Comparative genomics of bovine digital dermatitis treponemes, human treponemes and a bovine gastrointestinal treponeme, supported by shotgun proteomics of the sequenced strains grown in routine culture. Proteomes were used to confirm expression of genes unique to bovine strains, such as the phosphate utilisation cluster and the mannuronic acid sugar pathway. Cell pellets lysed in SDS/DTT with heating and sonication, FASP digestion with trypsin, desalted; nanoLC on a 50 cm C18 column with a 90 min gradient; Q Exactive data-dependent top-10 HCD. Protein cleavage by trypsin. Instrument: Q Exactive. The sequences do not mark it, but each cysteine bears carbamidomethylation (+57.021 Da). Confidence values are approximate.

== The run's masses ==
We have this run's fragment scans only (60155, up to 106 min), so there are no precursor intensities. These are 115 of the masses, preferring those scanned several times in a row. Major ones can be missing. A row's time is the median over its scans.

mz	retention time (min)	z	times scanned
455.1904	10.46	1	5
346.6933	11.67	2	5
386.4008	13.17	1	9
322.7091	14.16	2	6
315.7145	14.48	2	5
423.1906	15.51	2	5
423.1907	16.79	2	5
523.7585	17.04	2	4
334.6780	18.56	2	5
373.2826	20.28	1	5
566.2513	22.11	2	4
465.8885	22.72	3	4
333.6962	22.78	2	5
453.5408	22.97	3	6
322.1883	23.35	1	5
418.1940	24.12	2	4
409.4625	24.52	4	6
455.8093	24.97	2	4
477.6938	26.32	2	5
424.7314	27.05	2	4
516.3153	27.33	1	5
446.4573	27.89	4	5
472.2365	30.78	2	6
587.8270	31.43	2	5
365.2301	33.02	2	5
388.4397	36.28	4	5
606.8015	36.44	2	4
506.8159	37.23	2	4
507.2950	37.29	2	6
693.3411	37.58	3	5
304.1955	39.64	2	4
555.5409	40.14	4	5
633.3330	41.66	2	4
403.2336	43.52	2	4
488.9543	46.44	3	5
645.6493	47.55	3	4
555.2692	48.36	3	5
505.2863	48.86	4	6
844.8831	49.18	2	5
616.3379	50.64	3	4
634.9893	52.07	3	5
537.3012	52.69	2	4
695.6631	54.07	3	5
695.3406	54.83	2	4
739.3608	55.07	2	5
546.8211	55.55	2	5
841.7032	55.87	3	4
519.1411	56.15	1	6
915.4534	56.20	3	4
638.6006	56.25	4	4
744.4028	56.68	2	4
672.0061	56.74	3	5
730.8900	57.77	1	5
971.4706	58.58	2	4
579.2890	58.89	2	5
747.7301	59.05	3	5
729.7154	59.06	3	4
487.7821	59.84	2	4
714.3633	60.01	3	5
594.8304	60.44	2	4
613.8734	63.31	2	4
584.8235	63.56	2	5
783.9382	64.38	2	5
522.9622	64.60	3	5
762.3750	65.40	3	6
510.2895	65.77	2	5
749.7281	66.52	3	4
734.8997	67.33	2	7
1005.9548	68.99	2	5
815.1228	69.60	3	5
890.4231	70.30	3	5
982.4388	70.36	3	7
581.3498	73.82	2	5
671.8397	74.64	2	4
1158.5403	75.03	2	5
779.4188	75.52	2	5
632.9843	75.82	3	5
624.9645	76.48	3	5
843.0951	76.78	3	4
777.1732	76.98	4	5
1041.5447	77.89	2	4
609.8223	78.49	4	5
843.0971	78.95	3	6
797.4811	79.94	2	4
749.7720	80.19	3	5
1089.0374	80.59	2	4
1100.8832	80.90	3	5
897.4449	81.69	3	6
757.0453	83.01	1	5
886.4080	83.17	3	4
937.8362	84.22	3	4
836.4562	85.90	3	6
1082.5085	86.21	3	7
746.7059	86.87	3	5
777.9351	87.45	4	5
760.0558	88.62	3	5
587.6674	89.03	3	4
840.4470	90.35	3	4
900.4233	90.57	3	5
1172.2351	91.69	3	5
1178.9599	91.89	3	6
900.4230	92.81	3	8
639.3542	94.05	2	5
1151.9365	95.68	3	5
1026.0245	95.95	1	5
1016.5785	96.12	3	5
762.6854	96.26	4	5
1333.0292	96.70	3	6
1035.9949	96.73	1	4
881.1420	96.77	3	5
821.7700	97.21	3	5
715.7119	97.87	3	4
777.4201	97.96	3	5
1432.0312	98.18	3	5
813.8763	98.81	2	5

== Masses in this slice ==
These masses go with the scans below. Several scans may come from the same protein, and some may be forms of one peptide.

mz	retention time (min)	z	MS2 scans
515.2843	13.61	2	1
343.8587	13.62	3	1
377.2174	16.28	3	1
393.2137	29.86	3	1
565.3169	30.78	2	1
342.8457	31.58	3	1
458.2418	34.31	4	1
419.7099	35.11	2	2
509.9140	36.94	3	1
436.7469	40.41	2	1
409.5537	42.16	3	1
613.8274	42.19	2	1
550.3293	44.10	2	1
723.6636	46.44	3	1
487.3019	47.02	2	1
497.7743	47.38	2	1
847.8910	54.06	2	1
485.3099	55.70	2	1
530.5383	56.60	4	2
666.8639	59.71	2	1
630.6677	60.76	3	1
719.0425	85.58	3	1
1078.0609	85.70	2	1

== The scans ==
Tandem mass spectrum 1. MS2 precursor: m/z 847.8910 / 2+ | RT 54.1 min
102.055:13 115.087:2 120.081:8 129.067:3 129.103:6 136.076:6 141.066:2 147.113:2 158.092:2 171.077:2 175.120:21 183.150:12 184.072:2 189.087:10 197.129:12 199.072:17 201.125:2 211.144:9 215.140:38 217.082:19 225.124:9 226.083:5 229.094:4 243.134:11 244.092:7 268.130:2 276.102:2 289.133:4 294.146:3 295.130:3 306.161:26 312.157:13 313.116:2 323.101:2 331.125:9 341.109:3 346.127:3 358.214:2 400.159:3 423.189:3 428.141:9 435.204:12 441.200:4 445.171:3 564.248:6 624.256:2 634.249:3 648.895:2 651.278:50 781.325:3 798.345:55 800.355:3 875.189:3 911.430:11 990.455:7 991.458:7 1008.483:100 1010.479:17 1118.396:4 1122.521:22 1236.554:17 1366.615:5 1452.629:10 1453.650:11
Candidates:
1) ELSENNPLFSEEMR, confident, 98%
From: Lon protease (lon, A0A0B7GSF2, Treponema phagedenis)
Labelled peaks: 102.055 -> a(1), 120.081 -> immonium F, 158.092 -> y(1)-NH3, 175.120 -> y(1), 183.150 -> internal PL-CO, 189.087 -> internal SE-CO, 199.072 -> internal SE-H2O, 201.125 -> internal LS, 211.144 -> internal PL, 215.140 -> a(2), 217.082 -> internal SE, 225.124 -> b(2)-H2O, 226.083 -> internal EN-H2O, 229.094 -> internal NN, 243.134 -> b(2), 244.092 -> internal EN, 289.133 -> y(2)-NH3, 306.161 -> y(2), 312.157 -> b(3)-H2O, 313.116 -> internal SEN-H2O, 331.125 -> internal SEN, 346.127 -> internal SEE, 358.214 -> internal PLF, 435.204 -> y(3), 441.200 -> b(4)-H2O, 445.171 -> internal SENN, 564.248 -> y(4), 634.249 -> y(5)-NH3, 651.278 -> y(5), 781.325 -> y(6)-NH3, 798.345 -> y(6), 911.430 -> y(7), 991.458 -> y(8)-NH3, 1008.483 -> y(8), 1122.521 -> y(9), 1236.554 -> y(10), 1452.629 -> y(12)

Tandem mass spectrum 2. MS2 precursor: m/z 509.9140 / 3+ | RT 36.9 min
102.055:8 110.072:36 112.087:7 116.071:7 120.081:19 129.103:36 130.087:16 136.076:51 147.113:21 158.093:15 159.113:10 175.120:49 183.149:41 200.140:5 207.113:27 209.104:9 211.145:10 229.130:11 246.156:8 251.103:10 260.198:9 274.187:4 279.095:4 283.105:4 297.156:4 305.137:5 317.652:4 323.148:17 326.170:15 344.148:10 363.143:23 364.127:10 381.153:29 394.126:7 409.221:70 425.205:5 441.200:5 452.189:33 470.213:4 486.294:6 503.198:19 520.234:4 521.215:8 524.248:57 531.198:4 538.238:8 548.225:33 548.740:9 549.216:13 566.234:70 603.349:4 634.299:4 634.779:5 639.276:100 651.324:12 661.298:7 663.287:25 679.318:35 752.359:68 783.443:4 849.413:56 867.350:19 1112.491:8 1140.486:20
Candidates:
1) ENHANIPLDDYAR, confident, 99%
From: mannose-6-phosphate isomerase (manA, A0AAE6M811, Treponema phagedenis)
Labelled peaks: 102.055 -> a(1), 110.072 -> immonium H, 112.087 -> immonium R-NH3, 136.076 -> immonium Y, 158.093 -> y(1)-NH3, 175.120 -> y(1), 183.149 -> internal IP-CO, 209.104 -> internal HA, 211.145 -> internal IP, 229.130 -> y(2)-NH3, 246.156 -> y(2), 323.148 -> internal NHA, 326.170 -> internal PLD, 344.148 -> internal LDD, 363.143 -> b(3)-H2O, 364.127 -> b(3)-NH3, 381.153 -> b(3), 394.126 -> internal DDY, 409.221 -> y(3), 441.200 -> internal PLDD, 452.189 -> b(4), 524.248 -> y(4), 538.238 -> a(5), 548.225 -> b(5)-H2O, 566.234 -> b(5), 639.276 -> y(5), 651.324 -> a(6), 679.318 -> b(6), 752.359 -> y(6), 849.413 -> y(7)

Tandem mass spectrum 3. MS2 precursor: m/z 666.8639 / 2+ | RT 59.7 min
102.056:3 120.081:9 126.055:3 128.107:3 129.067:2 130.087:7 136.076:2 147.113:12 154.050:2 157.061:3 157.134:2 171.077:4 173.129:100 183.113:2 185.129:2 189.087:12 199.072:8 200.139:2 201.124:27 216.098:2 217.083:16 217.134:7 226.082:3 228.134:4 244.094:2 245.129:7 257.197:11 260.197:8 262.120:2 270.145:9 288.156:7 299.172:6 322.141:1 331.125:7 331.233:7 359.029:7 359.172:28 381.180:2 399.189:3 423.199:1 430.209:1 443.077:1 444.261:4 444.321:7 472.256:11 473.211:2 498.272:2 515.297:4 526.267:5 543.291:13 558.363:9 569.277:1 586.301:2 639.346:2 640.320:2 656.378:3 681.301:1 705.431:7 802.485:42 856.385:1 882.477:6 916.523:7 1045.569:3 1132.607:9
Candidates:
1) SLSENPFNLALK, confident, 99%
From: mannose-6-phosphate isomerase (manA, A0AAE6M811, Treponema phagedenis)
Labelled peaks: 102.056 -> immonium E, 120.081 -> immonium F, 130.087 -> y(1)-NH3, 147.113 -> y(1), 157.134 -> internal LA-CO, 173.129 -> a(2), 183.113 -> b(2)-H2O, 185.129 -> internal LA, 189.087 -> internal SE-CO, 199.072 -> internal SE-H2O, 200.139 -> internal NL-CO, 201.124 -> b(2), 216.098 -> internal EN-CO, 217.083 -> internal SE, 217.134 -> internal PF-CO, 226.082 -> internal EN-H2O, 228.134 -> internal NL, 244.094 -> internal EN, 245.129 -> internal PF, 260.197 -> y(2), 262.120 -> internal FN, 270.145 -> b(3)-H2O, 288.156 -> b(3), 299.172 -> internal NLA, 331.125 -> internal SEN, 331.233 -> y(3), 359.172 -> internal NPF, 399.189 -> b(4)-H2O, 444.321 -> y(4), 472.256 -> internal PFNL, 543.291 -> internal PFNLA, 558.363 -> y(5), 656.378 -> internal PFNLAL, 705.431 -> y(6), 802.485 -> y(7), 916.523 -> y(8), 1045.569 -> y(9), 1132.607 -> y(10)

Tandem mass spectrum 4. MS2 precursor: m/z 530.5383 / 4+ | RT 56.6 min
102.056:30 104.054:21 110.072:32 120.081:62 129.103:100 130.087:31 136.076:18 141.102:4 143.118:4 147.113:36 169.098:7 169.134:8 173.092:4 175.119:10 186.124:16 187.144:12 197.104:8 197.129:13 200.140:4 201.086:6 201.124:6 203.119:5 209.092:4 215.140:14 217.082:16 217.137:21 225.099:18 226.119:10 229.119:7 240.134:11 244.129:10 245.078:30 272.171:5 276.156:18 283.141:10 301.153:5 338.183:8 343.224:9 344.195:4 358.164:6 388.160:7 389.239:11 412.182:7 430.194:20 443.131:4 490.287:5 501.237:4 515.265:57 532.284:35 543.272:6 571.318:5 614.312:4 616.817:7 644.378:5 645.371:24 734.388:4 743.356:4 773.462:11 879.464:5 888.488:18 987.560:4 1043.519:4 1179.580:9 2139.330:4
Candidates:
1) TKAPVFMIDEVDKIGNSVR, fairly confident, 90%
From: Lon protease (lon, A0A0B7GSF2, Treponema phagedenis)
Labelled peaks: 102.056 -> immonium E, 104.054 -> immonium M, 120.081 -> immonium F, 175.119 -> y(1), 344.195 -> y(3)-NH3, 358.164 -> internal IDE, 515.265 -> y(5)-NH3, 532.284 -> y(5), 644.378 -> b(6), 645.371 -> y(6), 773.462 -> y(7), 987.560 -> y(9)
Probable co-eluting peptide: GKDEIAEISHYFNQTIEK (4+), giving 147.113 -> y(1), 186.124 -> b(2), 276.156 -> y(2), 301.153 -> b(3), 389.239 -> y(3), 430.194 -> b(4), 490.287 -> y(4), 614.312 -> b(6), 743.356 -> b(7), 879.464 -> y(7), 1179.580 -> y(9)

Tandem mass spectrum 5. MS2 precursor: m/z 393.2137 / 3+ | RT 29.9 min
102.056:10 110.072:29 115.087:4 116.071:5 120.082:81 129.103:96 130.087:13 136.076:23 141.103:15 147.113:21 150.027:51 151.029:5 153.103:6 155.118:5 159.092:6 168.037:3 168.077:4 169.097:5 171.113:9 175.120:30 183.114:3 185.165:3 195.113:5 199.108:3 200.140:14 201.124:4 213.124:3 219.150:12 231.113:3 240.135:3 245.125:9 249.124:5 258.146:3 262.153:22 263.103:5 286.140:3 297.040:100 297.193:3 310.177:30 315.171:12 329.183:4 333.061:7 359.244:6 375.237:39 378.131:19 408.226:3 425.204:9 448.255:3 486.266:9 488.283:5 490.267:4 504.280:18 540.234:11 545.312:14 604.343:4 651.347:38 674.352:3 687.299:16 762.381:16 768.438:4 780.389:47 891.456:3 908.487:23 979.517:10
Candidates:
1) TPAKEFELSR, confident, 99%
From: mannose-6-phosphate isomerase (manA, A0AAE6M811, Treponema phagedenis)
Labelled peaks: 102.056 -> immonium E, 120.082 -> immonium F, 171.113 -> a(2), 175.120 -> y(1), 199.108 -> b(2), 245.125 -> y(2)-NH3, 262.153 -> y(2), 297.193 -> internal PAK, 329.183 -> internal AKE, 375.237 -> y(3), 486.266 -> y(4)-H2O, 490.267 -> y(8) 2+, 504.280 -> y(4), 651.347 -> y(5), 674.352 -> b(6), 762.381 -> y(6)-H2O, 780.389 -> y(6), 891.456 -> y(7)-NH3, 908.487 -> y(7), 979.517 -> y(8)

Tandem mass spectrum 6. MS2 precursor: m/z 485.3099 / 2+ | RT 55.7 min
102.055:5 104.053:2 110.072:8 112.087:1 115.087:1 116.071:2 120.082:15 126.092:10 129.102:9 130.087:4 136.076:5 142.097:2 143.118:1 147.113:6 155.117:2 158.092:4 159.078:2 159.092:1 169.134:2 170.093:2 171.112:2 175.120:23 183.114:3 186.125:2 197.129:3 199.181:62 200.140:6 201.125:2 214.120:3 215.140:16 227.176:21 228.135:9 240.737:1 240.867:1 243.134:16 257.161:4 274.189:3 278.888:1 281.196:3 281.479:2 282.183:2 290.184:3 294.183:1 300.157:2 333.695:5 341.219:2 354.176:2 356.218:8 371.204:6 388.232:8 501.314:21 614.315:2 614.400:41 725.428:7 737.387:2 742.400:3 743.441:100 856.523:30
Candidates:
1) ILEILNVR, confident, 99%
From: Lon protease (lon, A0A0B7GSF2, Treponema phagedenis)
Labelled peaks: 102.055 -> immonium E, 112.087 -> immonium R-NH3, 158.092 -> y(1)-NH3, 175.120 -> y(1), 186.125 -> internal NV-CO, 199.181 -> a(2), 200.140 -> internal LN-CO, 214.120 -> internal NV, 215.140 -> internal LE-CO, 227.176 -> b(2), 228.135 -> internal LN, 243.134 -> internal LE, 257.161 -> y(2)-NH3, 274.189 -> y(2), 341.219 -> internal ILN, 356.218 -> b(3), 371.204 -> y(3)-NH3, 388.232 -> y(3), 501.314 -> y(4), 614.400 -> y(5), 725.428 -> y(6)-H2O, 743.441 -> y(6), 856.523 -> y(7)

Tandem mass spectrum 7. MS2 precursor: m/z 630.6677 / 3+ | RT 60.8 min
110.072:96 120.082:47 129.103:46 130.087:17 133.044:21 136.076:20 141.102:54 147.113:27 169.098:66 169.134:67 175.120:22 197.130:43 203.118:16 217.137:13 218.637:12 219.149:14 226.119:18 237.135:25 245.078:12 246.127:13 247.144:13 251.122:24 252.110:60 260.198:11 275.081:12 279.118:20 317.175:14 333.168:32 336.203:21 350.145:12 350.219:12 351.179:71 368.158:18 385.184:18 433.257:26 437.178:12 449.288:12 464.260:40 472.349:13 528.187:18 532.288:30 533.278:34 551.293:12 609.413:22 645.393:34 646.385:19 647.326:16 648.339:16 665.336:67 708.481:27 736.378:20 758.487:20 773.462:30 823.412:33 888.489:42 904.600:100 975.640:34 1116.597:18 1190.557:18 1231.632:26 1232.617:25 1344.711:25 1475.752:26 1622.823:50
Against scan 4, this peptide measures about 229.14 Da lighter. The peaks in common include that scan's y(1), y(5) and y(7).
Candidates:
1) APVFMIDEVDKIGNSVR, confident, 99%
From: Lon protease (lon, A0A0B7GSF2, Treponema phagedenis)
Labelled peaks: 120.082 -> immonium F, 141.102 -> a(2), 169.098 -> b(2), 175.120 -> y(1), 532.288 -> y(5), 773.462 -> y(7), 888.489 -> y(8), 1116.597 -> y(10), 1231.632 -> y(11), 1344.711 -> y(12), 1475.752 -> y(13), 1622.823 -> y(14)

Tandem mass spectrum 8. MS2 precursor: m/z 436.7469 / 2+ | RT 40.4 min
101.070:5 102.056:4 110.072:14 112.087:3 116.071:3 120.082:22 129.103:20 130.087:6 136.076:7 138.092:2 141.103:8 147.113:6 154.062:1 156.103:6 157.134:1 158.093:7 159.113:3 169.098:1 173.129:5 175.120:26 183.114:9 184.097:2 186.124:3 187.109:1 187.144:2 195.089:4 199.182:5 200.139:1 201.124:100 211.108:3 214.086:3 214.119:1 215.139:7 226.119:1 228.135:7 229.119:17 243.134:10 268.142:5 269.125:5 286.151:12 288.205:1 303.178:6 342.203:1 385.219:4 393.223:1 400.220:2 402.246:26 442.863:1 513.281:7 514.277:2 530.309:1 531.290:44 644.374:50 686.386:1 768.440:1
Candidates:
1) DLLEVQR, confident, 99%
From: Lon protease (lon, A0A0B7GSF2, Treponema phagedenis)
Labelled peaks: 101.070 -> immonium Q, 102.056 -> immonium E, 112.087 -> immonium R-NH3, 158.093 -> y(1)-NH3, 175.120 -> y(1), 200.139 -> internal VQ-CO, 201.124 -> a(2), 211.108 -> b(2)-H2O, 215.139 -> internal LE-CO, 228.135 -> internal VQ, 229.119 -> b(2), 243.134 -> internal LE, 286.151 -> y(2)-NH3, 303.178 -> y(2), 342.203 -> b(3), 385.219 -> y(3)-NH3, 402.246 -> y(3), 513.281 -> y(4)-H2O, 531.290 -> y(4), 644.374 -> y(5)

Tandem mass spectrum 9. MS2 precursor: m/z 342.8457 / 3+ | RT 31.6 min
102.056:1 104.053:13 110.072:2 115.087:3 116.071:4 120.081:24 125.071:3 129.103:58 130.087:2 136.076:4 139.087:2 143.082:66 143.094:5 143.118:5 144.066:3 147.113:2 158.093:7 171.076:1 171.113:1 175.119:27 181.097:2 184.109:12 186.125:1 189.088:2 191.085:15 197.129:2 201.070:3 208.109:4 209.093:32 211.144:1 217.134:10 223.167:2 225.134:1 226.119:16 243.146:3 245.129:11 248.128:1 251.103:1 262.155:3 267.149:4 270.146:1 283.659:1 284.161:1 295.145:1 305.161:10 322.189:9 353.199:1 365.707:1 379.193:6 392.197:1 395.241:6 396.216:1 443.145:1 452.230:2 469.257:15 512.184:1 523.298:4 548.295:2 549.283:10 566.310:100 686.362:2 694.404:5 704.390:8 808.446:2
Candidates:
1) AM[Oxidation]NKPFFR, leaning, 80%
2) SMNKPFFR, doubtful, 10%
Labelled peaks for the first candidate: 104.053 -> immonium M, 120.081 -> immonium F, 158.093 -> y(1)-NH3, 175.119 -> y(1), 191.085 -> a(2), 201.070 -> b(2)-H2O, 217.134 -> internal PF-CO, 243.146 -> internal NK, 245.129 -> internal PF, 267.149 -> internal FF-CO, 283.659 -> y(4) 2+, 295.145 -> internal FF, 305.161 -> y(2)-NH3, 322.189 -> y(2), 392.197 -> internal PFF, 396.216 -> y(6)-NH3 2+, 452.230 -> y(3)-NH3, 469.257 -> y(3), 549.283 -> y(4)-NH3, 566.310 -> y(4), 694.404 -> y(5), 808.446 -> y(6)

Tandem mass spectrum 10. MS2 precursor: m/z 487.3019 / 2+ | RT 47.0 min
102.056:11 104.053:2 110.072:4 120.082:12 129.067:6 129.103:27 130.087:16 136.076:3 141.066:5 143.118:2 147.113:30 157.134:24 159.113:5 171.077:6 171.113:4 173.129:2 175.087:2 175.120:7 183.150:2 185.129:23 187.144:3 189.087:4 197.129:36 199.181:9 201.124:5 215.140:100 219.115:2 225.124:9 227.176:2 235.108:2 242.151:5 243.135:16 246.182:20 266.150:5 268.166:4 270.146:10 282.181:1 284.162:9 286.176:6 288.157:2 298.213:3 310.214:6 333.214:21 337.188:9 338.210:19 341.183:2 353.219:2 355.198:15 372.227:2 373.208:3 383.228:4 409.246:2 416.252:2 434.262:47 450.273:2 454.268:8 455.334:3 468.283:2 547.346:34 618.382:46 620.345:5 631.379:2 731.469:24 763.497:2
Candidates:
1) ELLAITSVK, confident, 99%
From: mannose-6-phosphate isomerase (manA, A0AAE6M811, Treponema phagedenis)
Labelled peaks: 102.056 -> a(1), 129.103 -> y(1)-H2O, 130.087 -> y(1)-NH3, 147.113 -> y(1), 157.134 -> internal LA-CO, 171.077 -> internal TS-H2O, 185.129 -> internal LA, 189.087 -> internal TS, 199.181 -> internal LL-CO, 215.140 -> a(2), 225.124 -> b(2)-H2O, 227.176 -> internal LL, 243.135 -> b(2), 246.182 -> y(2), 268.166 -> internal AIT-H2O, 270.146 -> internal TSV-H2O, 286.176 -> internal AIT, 288.157 -> internal TSV, 298.213 -> internal LLA, 333.214 -> y(3), 338.210 -> b(3)-H2O, 373.208 -> internal AITS, 409.246 -> b(4)-H2O, 416.252 -> y(4)-H2O, 434.262 -> y(4), 547.346 -> y(5), 618.382 -> y(6), 731.469 -> y(7)

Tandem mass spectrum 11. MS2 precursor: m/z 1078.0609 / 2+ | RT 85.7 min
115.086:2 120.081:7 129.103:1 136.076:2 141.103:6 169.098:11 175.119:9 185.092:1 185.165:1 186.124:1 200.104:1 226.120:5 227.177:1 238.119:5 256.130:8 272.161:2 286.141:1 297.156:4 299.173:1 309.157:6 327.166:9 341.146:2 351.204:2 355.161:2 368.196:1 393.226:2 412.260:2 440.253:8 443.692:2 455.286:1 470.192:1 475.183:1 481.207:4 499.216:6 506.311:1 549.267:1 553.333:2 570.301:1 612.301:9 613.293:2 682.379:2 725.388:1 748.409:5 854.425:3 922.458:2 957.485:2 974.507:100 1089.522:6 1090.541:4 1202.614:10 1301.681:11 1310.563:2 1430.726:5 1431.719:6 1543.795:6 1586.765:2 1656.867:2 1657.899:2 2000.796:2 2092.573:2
Candidates:
1) GDPASALLEVLDPEQNIAFR, confident, 99%
From: Lon protease (lon, A0A0B7GSF2, Treponema phagedenis)
Labelled peaks: 120.081 -> immonium F, 141.103 -> internal PA-CO, 169.098 -> internal PA, 175.119 -> y(1), 227.177 -> internal LL, 238.119 -> internal PAS-H2O, 256.130 -> internal PAS, 272.161 -> internal SAL, 299.173 -> internal NIA, 327.166 -> internal PASA, 341.146 -> b(4), 355.161 -> internal PEQ, 393.226 -> y(3), 440.253 -> internal PASAL, 455.286 -> internal LLEV, 481.207 -> b(6)-H2O, 499.216 -> b(6), 506.311 -> y(4), 553.333 -> internal PASALL, 612.301 -> b(7), 725.388 -> b(8), 748.409 -> y(6), 854.425 -> b(9), 957.485 -> y(8)-NH3, 974.507 -> y(8), 1089.522 -> y(9), 1202.614 -> y(10), 1301.681 -> y(11), 1430.726 -> y(12), 1431.719 -> y(12) iso1, 1543.795 -> y(13)

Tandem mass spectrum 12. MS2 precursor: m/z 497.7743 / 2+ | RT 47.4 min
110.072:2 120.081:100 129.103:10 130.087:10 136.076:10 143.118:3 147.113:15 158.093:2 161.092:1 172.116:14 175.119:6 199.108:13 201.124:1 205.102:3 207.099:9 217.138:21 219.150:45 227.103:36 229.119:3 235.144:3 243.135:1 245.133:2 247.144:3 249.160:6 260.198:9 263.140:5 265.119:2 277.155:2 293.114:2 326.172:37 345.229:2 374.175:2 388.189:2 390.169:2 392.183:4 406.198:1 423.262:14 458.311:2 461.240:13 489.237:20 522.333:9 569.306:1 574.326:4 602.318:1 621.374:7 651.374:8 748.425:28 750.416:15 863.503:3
Candidates:
1) MIEYLAVR, fairly confident, 90%
From: Lon protease (lon, A0A0B7GSF2, Treponema phagedenis)
Labelled peaks: 136.076 -> immonium Y, 158.093 -> y(1)-NH3, 175.119 -> y(1), 217.138 -> a(2), 245.133 -> b(2), 345.229 -> y(3), 374.175 -> b(3), 458.311 -> y(4), 621.374 -> y(5), 750.416 -> y(6), 863.503 -> y(7)
Probable co-eluting peptide: FVPEVYIK (2+), giving 147.113 -> y(1), 247.144 -> b(2), 260.198 -> y(2), 423.262 -> y(3), 522.333 -> y(4), 651.374 -> y(5), 748.425 -> y(6)

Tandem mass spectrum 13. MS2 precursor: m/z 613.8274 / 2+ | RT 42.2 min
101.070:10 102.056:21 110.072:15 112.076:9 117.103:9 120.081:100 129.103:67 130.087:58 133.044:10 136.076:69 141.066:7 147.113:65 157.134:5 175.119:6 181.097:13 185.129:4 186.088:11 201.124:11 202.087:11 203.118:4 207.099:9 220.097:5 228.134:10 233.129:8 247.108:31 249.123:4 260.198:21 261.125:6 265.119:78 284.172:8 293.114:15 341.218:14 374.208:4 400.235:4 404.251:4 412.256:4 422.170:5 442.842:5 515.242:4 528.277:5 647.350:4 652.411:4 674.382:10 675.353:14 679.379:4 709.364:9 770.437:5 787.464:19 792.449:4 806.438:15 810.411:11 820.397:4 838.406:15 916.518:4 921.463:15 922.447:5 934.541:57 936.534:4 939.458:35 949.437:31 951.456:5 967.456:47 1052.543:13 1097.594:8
Candidates:
1) EYFLREELK, confident, 99%
From: Lon protease (lon, A0A0B7GSF2, Treponema phagedenis)
Labelled peaks: 102.056 -> a(1), 120.081 -> immonium F, 129.103 -> y(1)-H2O, 130.087 -> y(1)-NH3, 136.076 -> immonium Y, 147.113 -> y(1), 260.198 -> y(2), 265.119 -> a(2), 293.114 -> b(2), 422.170 -> b(3)-H2O, 528.277 -> internal LREE, 674.382 -> y(5), 709.364 -> b(5), 770.437 -> y(6)-NH3, 787.464 -> y(6), 810.411 -> a(6), 820.397 -> b(6)-H2O, 838.406 -> b(6), 916.518 -> y(7)-H2O, 934.541 -> y(7), 939.458 -> a(7), 949.437 -> b(7)-H2O, 967.456 -> b(7), 1097.594 -> y(8)

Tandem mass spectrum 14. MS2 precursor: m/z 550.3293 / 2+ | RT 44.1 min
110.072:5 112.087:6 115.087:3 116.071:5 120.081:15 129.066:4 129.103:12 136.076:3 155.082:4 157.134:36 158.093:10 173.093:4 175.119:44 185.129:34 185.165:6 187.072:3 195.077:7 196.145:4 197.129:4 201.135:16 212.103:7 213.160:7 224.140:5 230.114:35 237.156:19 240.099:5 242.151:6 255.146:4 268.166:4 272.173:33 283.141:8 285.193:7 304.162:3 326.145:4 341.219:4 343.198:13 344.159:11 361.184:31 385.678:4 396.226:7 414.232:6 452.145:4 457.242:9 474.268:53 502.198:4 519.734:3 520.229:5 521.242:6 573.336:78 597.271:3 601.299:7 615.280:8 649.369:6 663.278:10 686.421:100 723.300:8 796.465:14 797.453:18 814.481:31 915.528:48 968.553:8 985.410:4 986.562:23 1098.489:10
Candidates:
1) LATQLVLGER, confident, 99%
From: Lon protease (lon, A0A0B7GSF2, Treponema phagedenis)
Labelled peaks: 112.087 -> immonium R-NH3, 155.082 -> internal AT-H2O, 157.134 -> a(2), 158.093 -> y(1)-NH3, 173.093 -> internal AT, 175.119 -> y(1), 185.129 -> b(2), 185.165 -> internal LV-CO, 187.072 -> internal GE, 212.103 -> internal TQ-H2O, 213.160 -> internal LV, 230.114 -> internal TQ, 242.151 -> internal QL, 268.166 -> b(3)-H2O, 304.162 -> y(2), 341.219 -> internal QLV, 343.198 -> internal TQL, 344.159 -> y(3)-NH3, 361.184 -> y(3), 396.226 -> b(4)-H2O, 414.232 -> b(4), 457.242 -> y(4)-NH3, 474.268 -> y(4), 573.336 -> y(5), 686.421 -> y(6), 796.465 -> y(7)-H2O, 797.453 -> y(7)-NH3, 814.481 -> y(7), 915.528 -> y(8), 968.553 -> y(9)-H2O, 986.562 -> y(9)

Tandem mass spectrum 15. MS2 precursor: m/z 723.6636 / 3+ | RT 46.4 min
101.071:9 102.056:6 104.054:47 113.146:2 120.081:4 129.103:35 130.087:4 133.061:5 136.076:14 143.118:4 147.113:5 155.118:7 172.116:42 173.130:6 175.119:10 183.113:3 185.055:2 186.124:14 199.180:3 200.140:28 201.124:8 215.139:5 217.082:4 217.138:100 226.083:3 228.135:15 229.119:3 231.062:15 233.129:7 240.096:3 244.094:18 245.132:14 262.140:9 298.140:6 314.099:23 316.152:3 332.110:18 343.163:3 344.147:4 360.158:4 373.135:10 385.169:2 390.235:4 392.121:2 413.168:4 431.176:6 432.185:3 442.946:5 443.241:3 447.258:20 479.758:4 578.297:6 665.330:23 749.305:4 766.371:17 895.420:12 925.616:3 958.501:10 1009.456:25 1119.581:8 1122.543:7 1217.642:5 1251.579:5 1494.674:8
Candidates:
1) MLDDTVDQEINETSMGKDK, confident, 99%
From: Lon protease (lon, A0A0B7GSF2, Treponema phagedenis)
Labelled peaks: 101.071 -> immonium Q, 102.056 -> immonium E, 104.054 -> immonium M, 129.103 -> y(1)-H2O, 130.087 -> y(1)-NH3, 147.113 -> y(1), 173.130 -> internal TV-CO, 183.113 -> internal TV-H2O, 186.124 -> internal GK, 200.140 -> internal IN-CO, 201.124 -> internal TV, 217.082 -> internal DT, 217.138 -> a(2), 228.135 -> internal IN, 229.119 -> internal LD, 231.062 -> internal DD, 244.094 -> internal DQ, 245.132 -> b(2), 262.140 -> y(2), 298.140 -> internal DTV-H2O, 314.099 -> internal DDT-H2O, 316.152 -> internal DTV, 332.110 -> internal DDT, 343.163 -> internal VDQ, 344.147 -> internal LDD, 360.158 -> b(3), 373.135 -> internal DQE, 390.235 -> y(3), 431.176 -> internal DDTV, 447.258 -> y(4), 578.297 -> y(5), 665.330 -> y(6), 766.371 -> y(7), 895.420 -> y(8), 1009.456 -> y(9), 1122.543 -> y(10), 1251.579 -> y(11), 1494.674 -> y(13)

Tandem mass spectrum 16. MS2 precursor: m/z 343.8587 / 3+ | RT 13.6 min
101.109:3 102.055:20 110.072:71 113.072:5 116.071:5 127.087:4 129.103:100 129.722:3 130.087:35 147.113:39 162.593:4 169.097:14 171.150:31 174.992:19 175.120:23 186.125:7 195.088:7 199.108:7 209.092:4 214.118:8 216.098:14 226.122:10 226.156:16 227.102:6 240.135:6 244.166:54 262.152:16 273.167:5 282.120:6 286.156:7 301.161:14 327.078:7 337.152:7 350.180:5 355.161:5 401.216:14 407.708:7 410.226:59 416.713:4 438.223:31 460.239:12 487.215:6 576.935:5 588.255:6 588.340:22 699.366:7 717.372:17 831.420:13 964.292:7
Candidates:
1) VVNEKDTPK, confident, 99%
From: Lon protease (lon, A0A0B7GSF2, Treponema phagedenis)
Labelled peaks: 101.109 -> immonium K, 102.055 -> immonium E, 129.103 -> y(1)-H2O, 130.087 -> y(1)-NH3, 147.113 -> y(1), 171.150 -> a(2), 226.156 -> y(2)-H2O, 244.166 -> y(2), 286.156 -> y(5)-NH3 2+, 407.708 -> y(7)-NH3 2+, 460.239 -> y(4), 487.215 -> internal NEKD, 588.340 -> y(5), 699.366 -> y(6)-H2O, 717.372 -> y(6), 831.420 -> y(7)

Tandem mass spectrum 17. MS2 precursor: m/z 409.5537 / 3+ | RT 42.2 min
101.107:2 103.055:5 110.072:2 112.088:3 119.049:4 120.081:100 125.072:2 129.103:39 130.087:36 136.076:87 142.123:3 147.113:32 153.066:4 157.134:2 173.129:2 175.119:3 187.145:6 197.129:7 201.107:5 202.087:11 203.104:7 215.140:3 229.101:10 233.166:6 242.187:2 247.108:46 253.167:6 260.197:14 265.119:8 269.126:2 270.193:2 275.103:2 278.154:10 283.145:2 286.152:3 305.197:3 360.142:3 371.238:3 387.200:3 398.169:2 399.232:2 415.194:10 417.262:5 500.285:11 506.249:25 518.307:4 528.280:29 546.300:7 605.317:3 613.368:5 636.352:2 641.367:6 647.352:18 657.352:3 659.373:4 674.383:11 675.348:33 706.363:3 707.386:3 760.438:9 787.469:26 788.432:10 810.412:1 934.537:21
Same neutral mass as scan 13, in a different charge state and at about the same time. Shared peaks include scan 13's y(1), y(2), y(5), y(6) and y(7).
Candidates:
1) EYFLREELK, confident, 99%
From: Lon protease (lon, A0A0B7GSF2, Treponema phagedenis)
Labelled peaks: 101.107 -> immonium K, 112.088 -> immonium R-NH3, 120.081 -> immonium F, 129.103 -> y(1)-H2O, 130.087 -> y(1)-NH3, 136.076 -> immonium Y, 147.113 -> y(1), 242.187 -> y(2)-H2O, 260.197 -> y(2), 265.119 -> a(2), 270.193 -> internal LR, 275.103 -> b(2)-H2O, 286.152 -> internal RE, 415.194 -> internal REE, 417.262 -> internal FLR, 528.280 -> internal LREE, 657.352 -> y(5)-NH3, 674.383 -> y(5), 787.469 -> y(6), 934.537 -> y(7)

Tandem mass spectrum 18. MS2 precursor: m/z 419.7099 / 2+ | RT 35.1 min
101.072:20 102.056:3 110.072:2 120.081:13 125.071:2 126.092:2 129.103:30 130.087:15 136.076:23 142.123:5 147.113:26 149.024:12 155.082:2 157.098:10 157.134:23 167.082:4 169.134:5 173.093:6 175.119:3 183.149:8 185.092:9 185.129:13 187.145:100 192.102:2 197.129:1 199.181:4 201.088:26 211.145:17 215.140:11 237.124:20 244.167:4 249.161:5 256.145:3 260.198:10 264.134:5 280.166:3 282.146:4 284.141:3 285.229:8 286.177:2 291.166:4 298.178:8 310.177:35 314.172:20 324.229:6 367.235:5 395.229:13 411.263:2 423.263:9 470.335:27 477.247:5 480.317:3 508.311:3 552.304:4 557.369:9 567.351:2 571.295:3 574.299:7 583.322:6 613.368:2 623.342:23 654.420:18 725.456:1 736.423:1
Candidates:
1) TYPWGSK, fairly confident, 90%
From: mannose-6-phosphate isomerase (manA, A0AAE6M811, Treponema phagedenis)
Labelled peaks: 129.103 -> y(1)-H2O, 130.087 -> y(1)-NH3, 136.076 -> immonium Y, 147.113 -> y(1), 237.124 -> a(2), 291.166 -> y(3), 477.247 -> y(4), 574.299 -> y(5)
Probable co-eluting peptide: TLAEIYK (2+), giving 215.140 -> b(2), 286.177 -> b(3), 310.177 -> y(2), 423.263 -> y(3), 552.304 -> y(4), 623.342 -> y(5), 736.423 -> y(6)

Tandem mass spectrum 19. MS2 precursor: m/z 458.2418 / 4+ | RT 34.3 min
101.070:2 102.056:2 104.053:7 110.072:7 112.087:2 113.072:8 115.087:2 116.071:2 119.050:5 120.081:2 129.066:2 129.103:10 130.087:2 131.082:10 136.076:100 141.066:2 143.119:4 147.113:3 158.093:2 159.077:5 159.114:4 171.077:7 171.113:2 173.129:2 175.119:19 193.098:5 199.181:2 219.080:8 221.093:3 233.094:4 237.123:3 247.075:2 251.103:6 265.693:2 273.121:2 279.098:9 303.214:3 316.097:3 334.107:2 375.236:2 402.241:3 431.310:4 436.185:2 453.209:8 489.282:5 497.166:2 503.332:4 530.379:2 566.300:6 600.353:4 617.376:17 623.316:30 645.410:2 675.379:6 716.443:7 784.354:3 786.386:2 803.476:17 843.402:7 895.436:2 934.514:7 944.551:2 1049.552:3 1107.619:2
Candidates:
1) ILDEDHYGLEDVKKR, confident, 99%
From: Lon protease (lon, A0A0B7GSF2, Treponema phagedenis)
Labelled peaks: 102.056 -> immonium E, 110.072 -> immonium H, 112.087 -> immonium R-NH3, 136.076 -> immonium Y, 158.093 -> y(1)-NH3, 175.119 -> y(1), 199.181 -> a(2), 265.693 -> y(4) 2+, 303.214 -> y(2), 431.310 -> y(3), 497.166 -> internal DEDH, 530.379 -> y(4), 645.410 -> y(5), 944.551 -> y(8), 1107.619 -> y(9)
Probable co-eluting peptide: GTYDMSVNSLRK (3+), giving 147.113 -> y(1), 159.077 -> b(2), 503.332 -> y(4), 617.376 -> y(5), 716.443 -> y(6), 803.476 -> y(7), 934.514 -> y(8)

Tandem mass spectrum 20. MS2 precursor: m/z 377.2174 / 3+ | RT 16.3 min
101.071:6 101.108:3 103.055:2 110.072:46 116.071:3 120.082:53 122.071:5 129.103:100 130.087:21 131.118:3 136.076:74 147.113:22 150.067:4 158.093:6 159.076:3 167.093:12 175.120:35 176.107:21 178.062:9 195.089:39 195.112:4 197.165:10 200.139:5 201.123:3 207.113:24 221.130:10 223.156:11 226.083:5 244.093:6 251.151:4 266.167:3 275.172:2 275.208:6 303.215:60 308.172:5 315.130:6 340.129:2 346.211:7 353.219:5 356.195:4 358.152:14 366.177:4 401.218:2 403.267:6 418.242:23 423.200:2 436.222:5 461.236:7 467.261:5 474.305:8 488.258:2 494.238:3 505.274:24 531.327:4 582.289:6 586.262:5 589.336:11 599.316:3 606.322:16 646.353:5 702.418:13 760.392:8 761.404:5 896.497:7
Candidates:
1) KIQNDLDKR, confident, 99%
From: Lon protease (lon, A0A0B7GSF2, Treponema phagedenis)
Labelled peaks: 101.071 -> immonium Q, 101.108 -> a(1), 158.093 -> y(1)-NH3, 175.120 -> y(1), 266.167 -> y(4) 2+, 303.215 -> y(2), 353.219 -> b(3)-NH3, 356.195 -> internal IQN, 401.218 -> y(3)-NH3, 418.242 -> y(3), 436.222 -> y(7)-NH3 2+, 467.261 -> b(4)-NH3, 531.327 -> y(4), 582.289 -> b(5)-NH3, 599.316 -> b(5), 646.353 -> y(5), 760.392 -> y(6)
Probable co-eluting peptide: AYGHIDAGAKK (3+), giving 147.113 -> y(1), 275.208 -> y(2), 403.267 -> y(4), 474.305 -> y(5), 589.336 -> y(6), 702.418 -> y(7), 896.497 -> y(9)

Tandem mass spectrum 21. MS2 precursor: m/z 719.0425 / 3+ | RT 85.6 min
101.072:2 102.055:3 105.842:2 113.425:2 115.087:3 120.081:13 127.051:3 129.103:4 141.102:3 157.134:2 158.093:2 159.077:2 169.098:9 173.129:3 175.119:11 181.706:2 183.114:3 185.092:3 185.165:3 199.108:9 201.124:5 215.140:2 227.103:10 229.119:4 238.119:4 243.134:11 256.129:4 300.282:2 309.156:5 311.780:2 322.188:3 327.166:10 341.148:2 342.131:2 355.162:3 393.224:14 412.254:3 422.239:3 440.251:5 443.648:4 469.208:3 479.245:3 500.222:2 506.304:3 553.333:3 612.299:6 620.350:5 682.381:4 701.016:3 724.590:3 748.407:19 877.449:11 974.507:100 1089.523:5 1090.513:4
The same neutral mass as scan 11, at another charge and at about the same time. The peaks in common include scan 11's b(4), b(7), y(1), y(3), y(4), y(6), y(8) and y(9).
Candidates:
1) GDPASALLEVLDPEQNIAFR, confident, 99%
From: Lon protease (lon, A0A0B7GSF2, Treponema phagedenis)
Labelled peaks: 101.072 -> immonium Q, 102.055 -> immonium E, 120.081 -> immonium F, 141.102 -> internal PA-CO, 158.093 -> y(1)-NH3, 159.077 -> internal AS, 169.098 -> internal PA, 175.119 -> y(1), 199.108 -> internal PE-CO, 201.124 -> internal EV-CO, 215.140 -> internal LE-CO, 227.103 -> internal PE, 229.119 -> internal EV, 238.119 -> internal PAS-H2O, 243.134 -> internal LE, 256.129 -> internal PAS, 322.188 -> y(2), 327.166 -> internal PASA, 341.148 -> b(4), 342.131 -> internal DPE, 355.162 -> internal PEQ, 393.224 -> y(3), 440.251 -> internal PASAL, 479.245 -> y(8)-NH3 2+, 506.304 -> y(4), 553.333 -> internal PASALL, 612.299 -> b(7), 620.350 -> y(5), 748.407 -> y(6), 877.449 -> y(7), 974.507 -> y(8), 1089.523 -> y(9)

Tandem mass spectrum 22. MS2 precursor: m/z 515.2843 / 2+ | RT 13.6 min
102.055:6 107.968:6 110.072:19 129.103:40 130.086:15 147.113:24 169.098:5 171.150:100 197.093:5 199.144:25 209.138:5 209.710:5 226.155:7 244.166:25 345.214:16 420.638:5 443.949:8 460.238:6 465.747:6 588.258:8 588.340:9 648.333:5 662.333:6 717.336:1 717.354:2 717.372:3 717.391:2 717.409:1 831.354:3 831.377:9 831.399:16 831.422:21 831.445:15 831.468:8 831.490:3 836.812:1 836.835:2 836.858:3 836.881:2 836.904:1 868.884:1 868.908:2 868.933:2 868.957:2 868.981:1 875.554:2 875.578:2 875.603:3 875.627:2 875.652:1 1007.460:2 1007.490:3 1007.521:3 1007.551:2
The same neutral mass as scan 16, in a different charge state and at about the same time. The peaks in common include scan 16's y(1), y(2), y(4), y(5), y(6) and y(7).
Candidates:
1) VVNEKDTPK, confident, 99%
From: Lon protease (lon, A0A0B7GSF2, Treponema phagedenis)
Labelled peaks: 102.055 -> immonium E, 129.103 -> y(1)-H2O, 130.086 -> y(1)-NH3, 147.113 -> y(1), 171.150 -> a(2), 199.144 -> b(2), 226.155 -> y(2)-H2O, 244.166 -> y(2), 345.214 -> y(3), 460.238 -> y(4), 465.747 -> y(8) 2+, 588.340 -> y(5), 717.372 -> y(6), 831.422 -> y(7)

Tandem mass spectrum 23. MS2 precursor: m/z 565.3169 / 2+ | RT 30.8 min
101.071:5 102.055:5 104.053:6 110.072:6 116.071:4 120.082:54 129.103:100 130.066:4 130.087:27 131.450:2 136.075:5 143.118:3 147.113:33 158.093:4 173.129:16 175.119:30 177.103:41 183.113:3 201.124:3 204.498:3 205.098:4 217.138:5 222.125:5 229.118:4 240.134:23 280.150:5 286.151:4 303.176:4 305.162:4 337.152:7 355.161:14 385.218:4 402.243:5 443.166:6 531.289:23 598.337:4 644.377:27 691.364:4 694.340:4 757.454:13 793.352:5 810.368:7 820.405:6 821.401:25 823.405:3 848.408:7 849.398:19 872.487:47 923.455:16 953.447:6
Compared with scan 8, this peptide measures about 257.14 Da heavier. The peaks in common include scan 8's y(1), y(2), y(3), y(4) and y(5).
Candidates:
1) EKDLLEVQR, confident, 99%
From: Lon protease (lon, A0A0B7GSF2, Treponema phagedenis)
Labelled peaks: 101.071 -> immonium Q, 102.055 -> a(1), 158.093 -> y(1)-NH3, 175.119 -> y(1), 240.134 -> b(2)-H2O, 286.151 -> y(2)-NH3, 303.176 -> y(2), 355.161 -> b(3)-H2O, 385.218 -> y(3)-NH3, 402.243 -> y(3), 531.289 -> y(4), 644.377 -> y(5), 757.454 -> y(6), 872.487 -> y(7)

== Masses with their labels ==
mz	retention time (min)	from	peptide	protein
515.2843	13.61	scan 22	VVNEKDTPK	lon
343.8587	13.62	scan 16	VVNEKDTPK	lon
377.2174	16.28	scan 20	KIQNDLDKR	lon
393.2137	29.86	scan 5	TPAKEFELSR	manA
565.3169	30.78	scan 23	EKDLLEVQR	lon
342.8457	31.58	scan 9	AM[Oxidation]NKPFFR (uncertain)	-
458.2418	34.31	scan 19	ILDEDHYGLEDVKKR	lon
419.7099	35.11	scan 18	TYPWGSK	manA
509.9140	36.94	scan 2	ENHANIPLDDYAR	manA
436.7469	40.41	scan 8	DLLEVQR	lon
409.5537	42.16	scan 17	EYFLREELK	lon
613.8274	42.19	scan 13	EYFLREELK	lon
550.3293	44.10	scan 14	LATQLVLGER	lon
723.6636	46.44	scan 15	MLDDTVDQEINETSMGKDK	lon
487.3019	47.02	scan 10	ELLAITSVK	manA
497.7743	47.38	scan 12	MIEYLAVR	lon
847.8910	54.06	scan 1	ELSENNPLFSEEMR	lon
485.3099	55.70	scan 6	ILEILNVR	lon
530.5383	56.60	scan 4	TKAPVFMIDEVDKIGNSVR	lon
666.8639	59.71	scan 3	SLSENPFNLALK	manA
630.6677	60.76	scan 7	APVFMIDEVDKIGNSVR	lon
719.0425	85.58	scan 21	GDPASALLEVLDPEQNIAFR	lon
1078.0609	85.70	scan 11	GDPASALLEVLDPEQNIAFR	lon

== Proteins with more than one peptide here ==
- Scans 1, 4, 6, 7, 8, 11, 12, 13, 14, 15, 16, 17, 19, 20, 21, 22 and 23: 14 peptides of Lon protease (lon, A0A0B7GSF2, Treponema phagedenis). These scans cover residues 14-32, 38-46, 195-208, 238-245, 258-275, 282-290, 375-397, 471-509 and 612-621 of its 839 residues.
- Scans 2, 3, 5, 10 and 18: 5 peptides of mannose-6-phosphate isomerase (manA, A0AAE6M811, Treponema phagedenis). These scans cover residues 13-19, 114-126, 220-231, 298-306 and 326-335 of its 403 residues.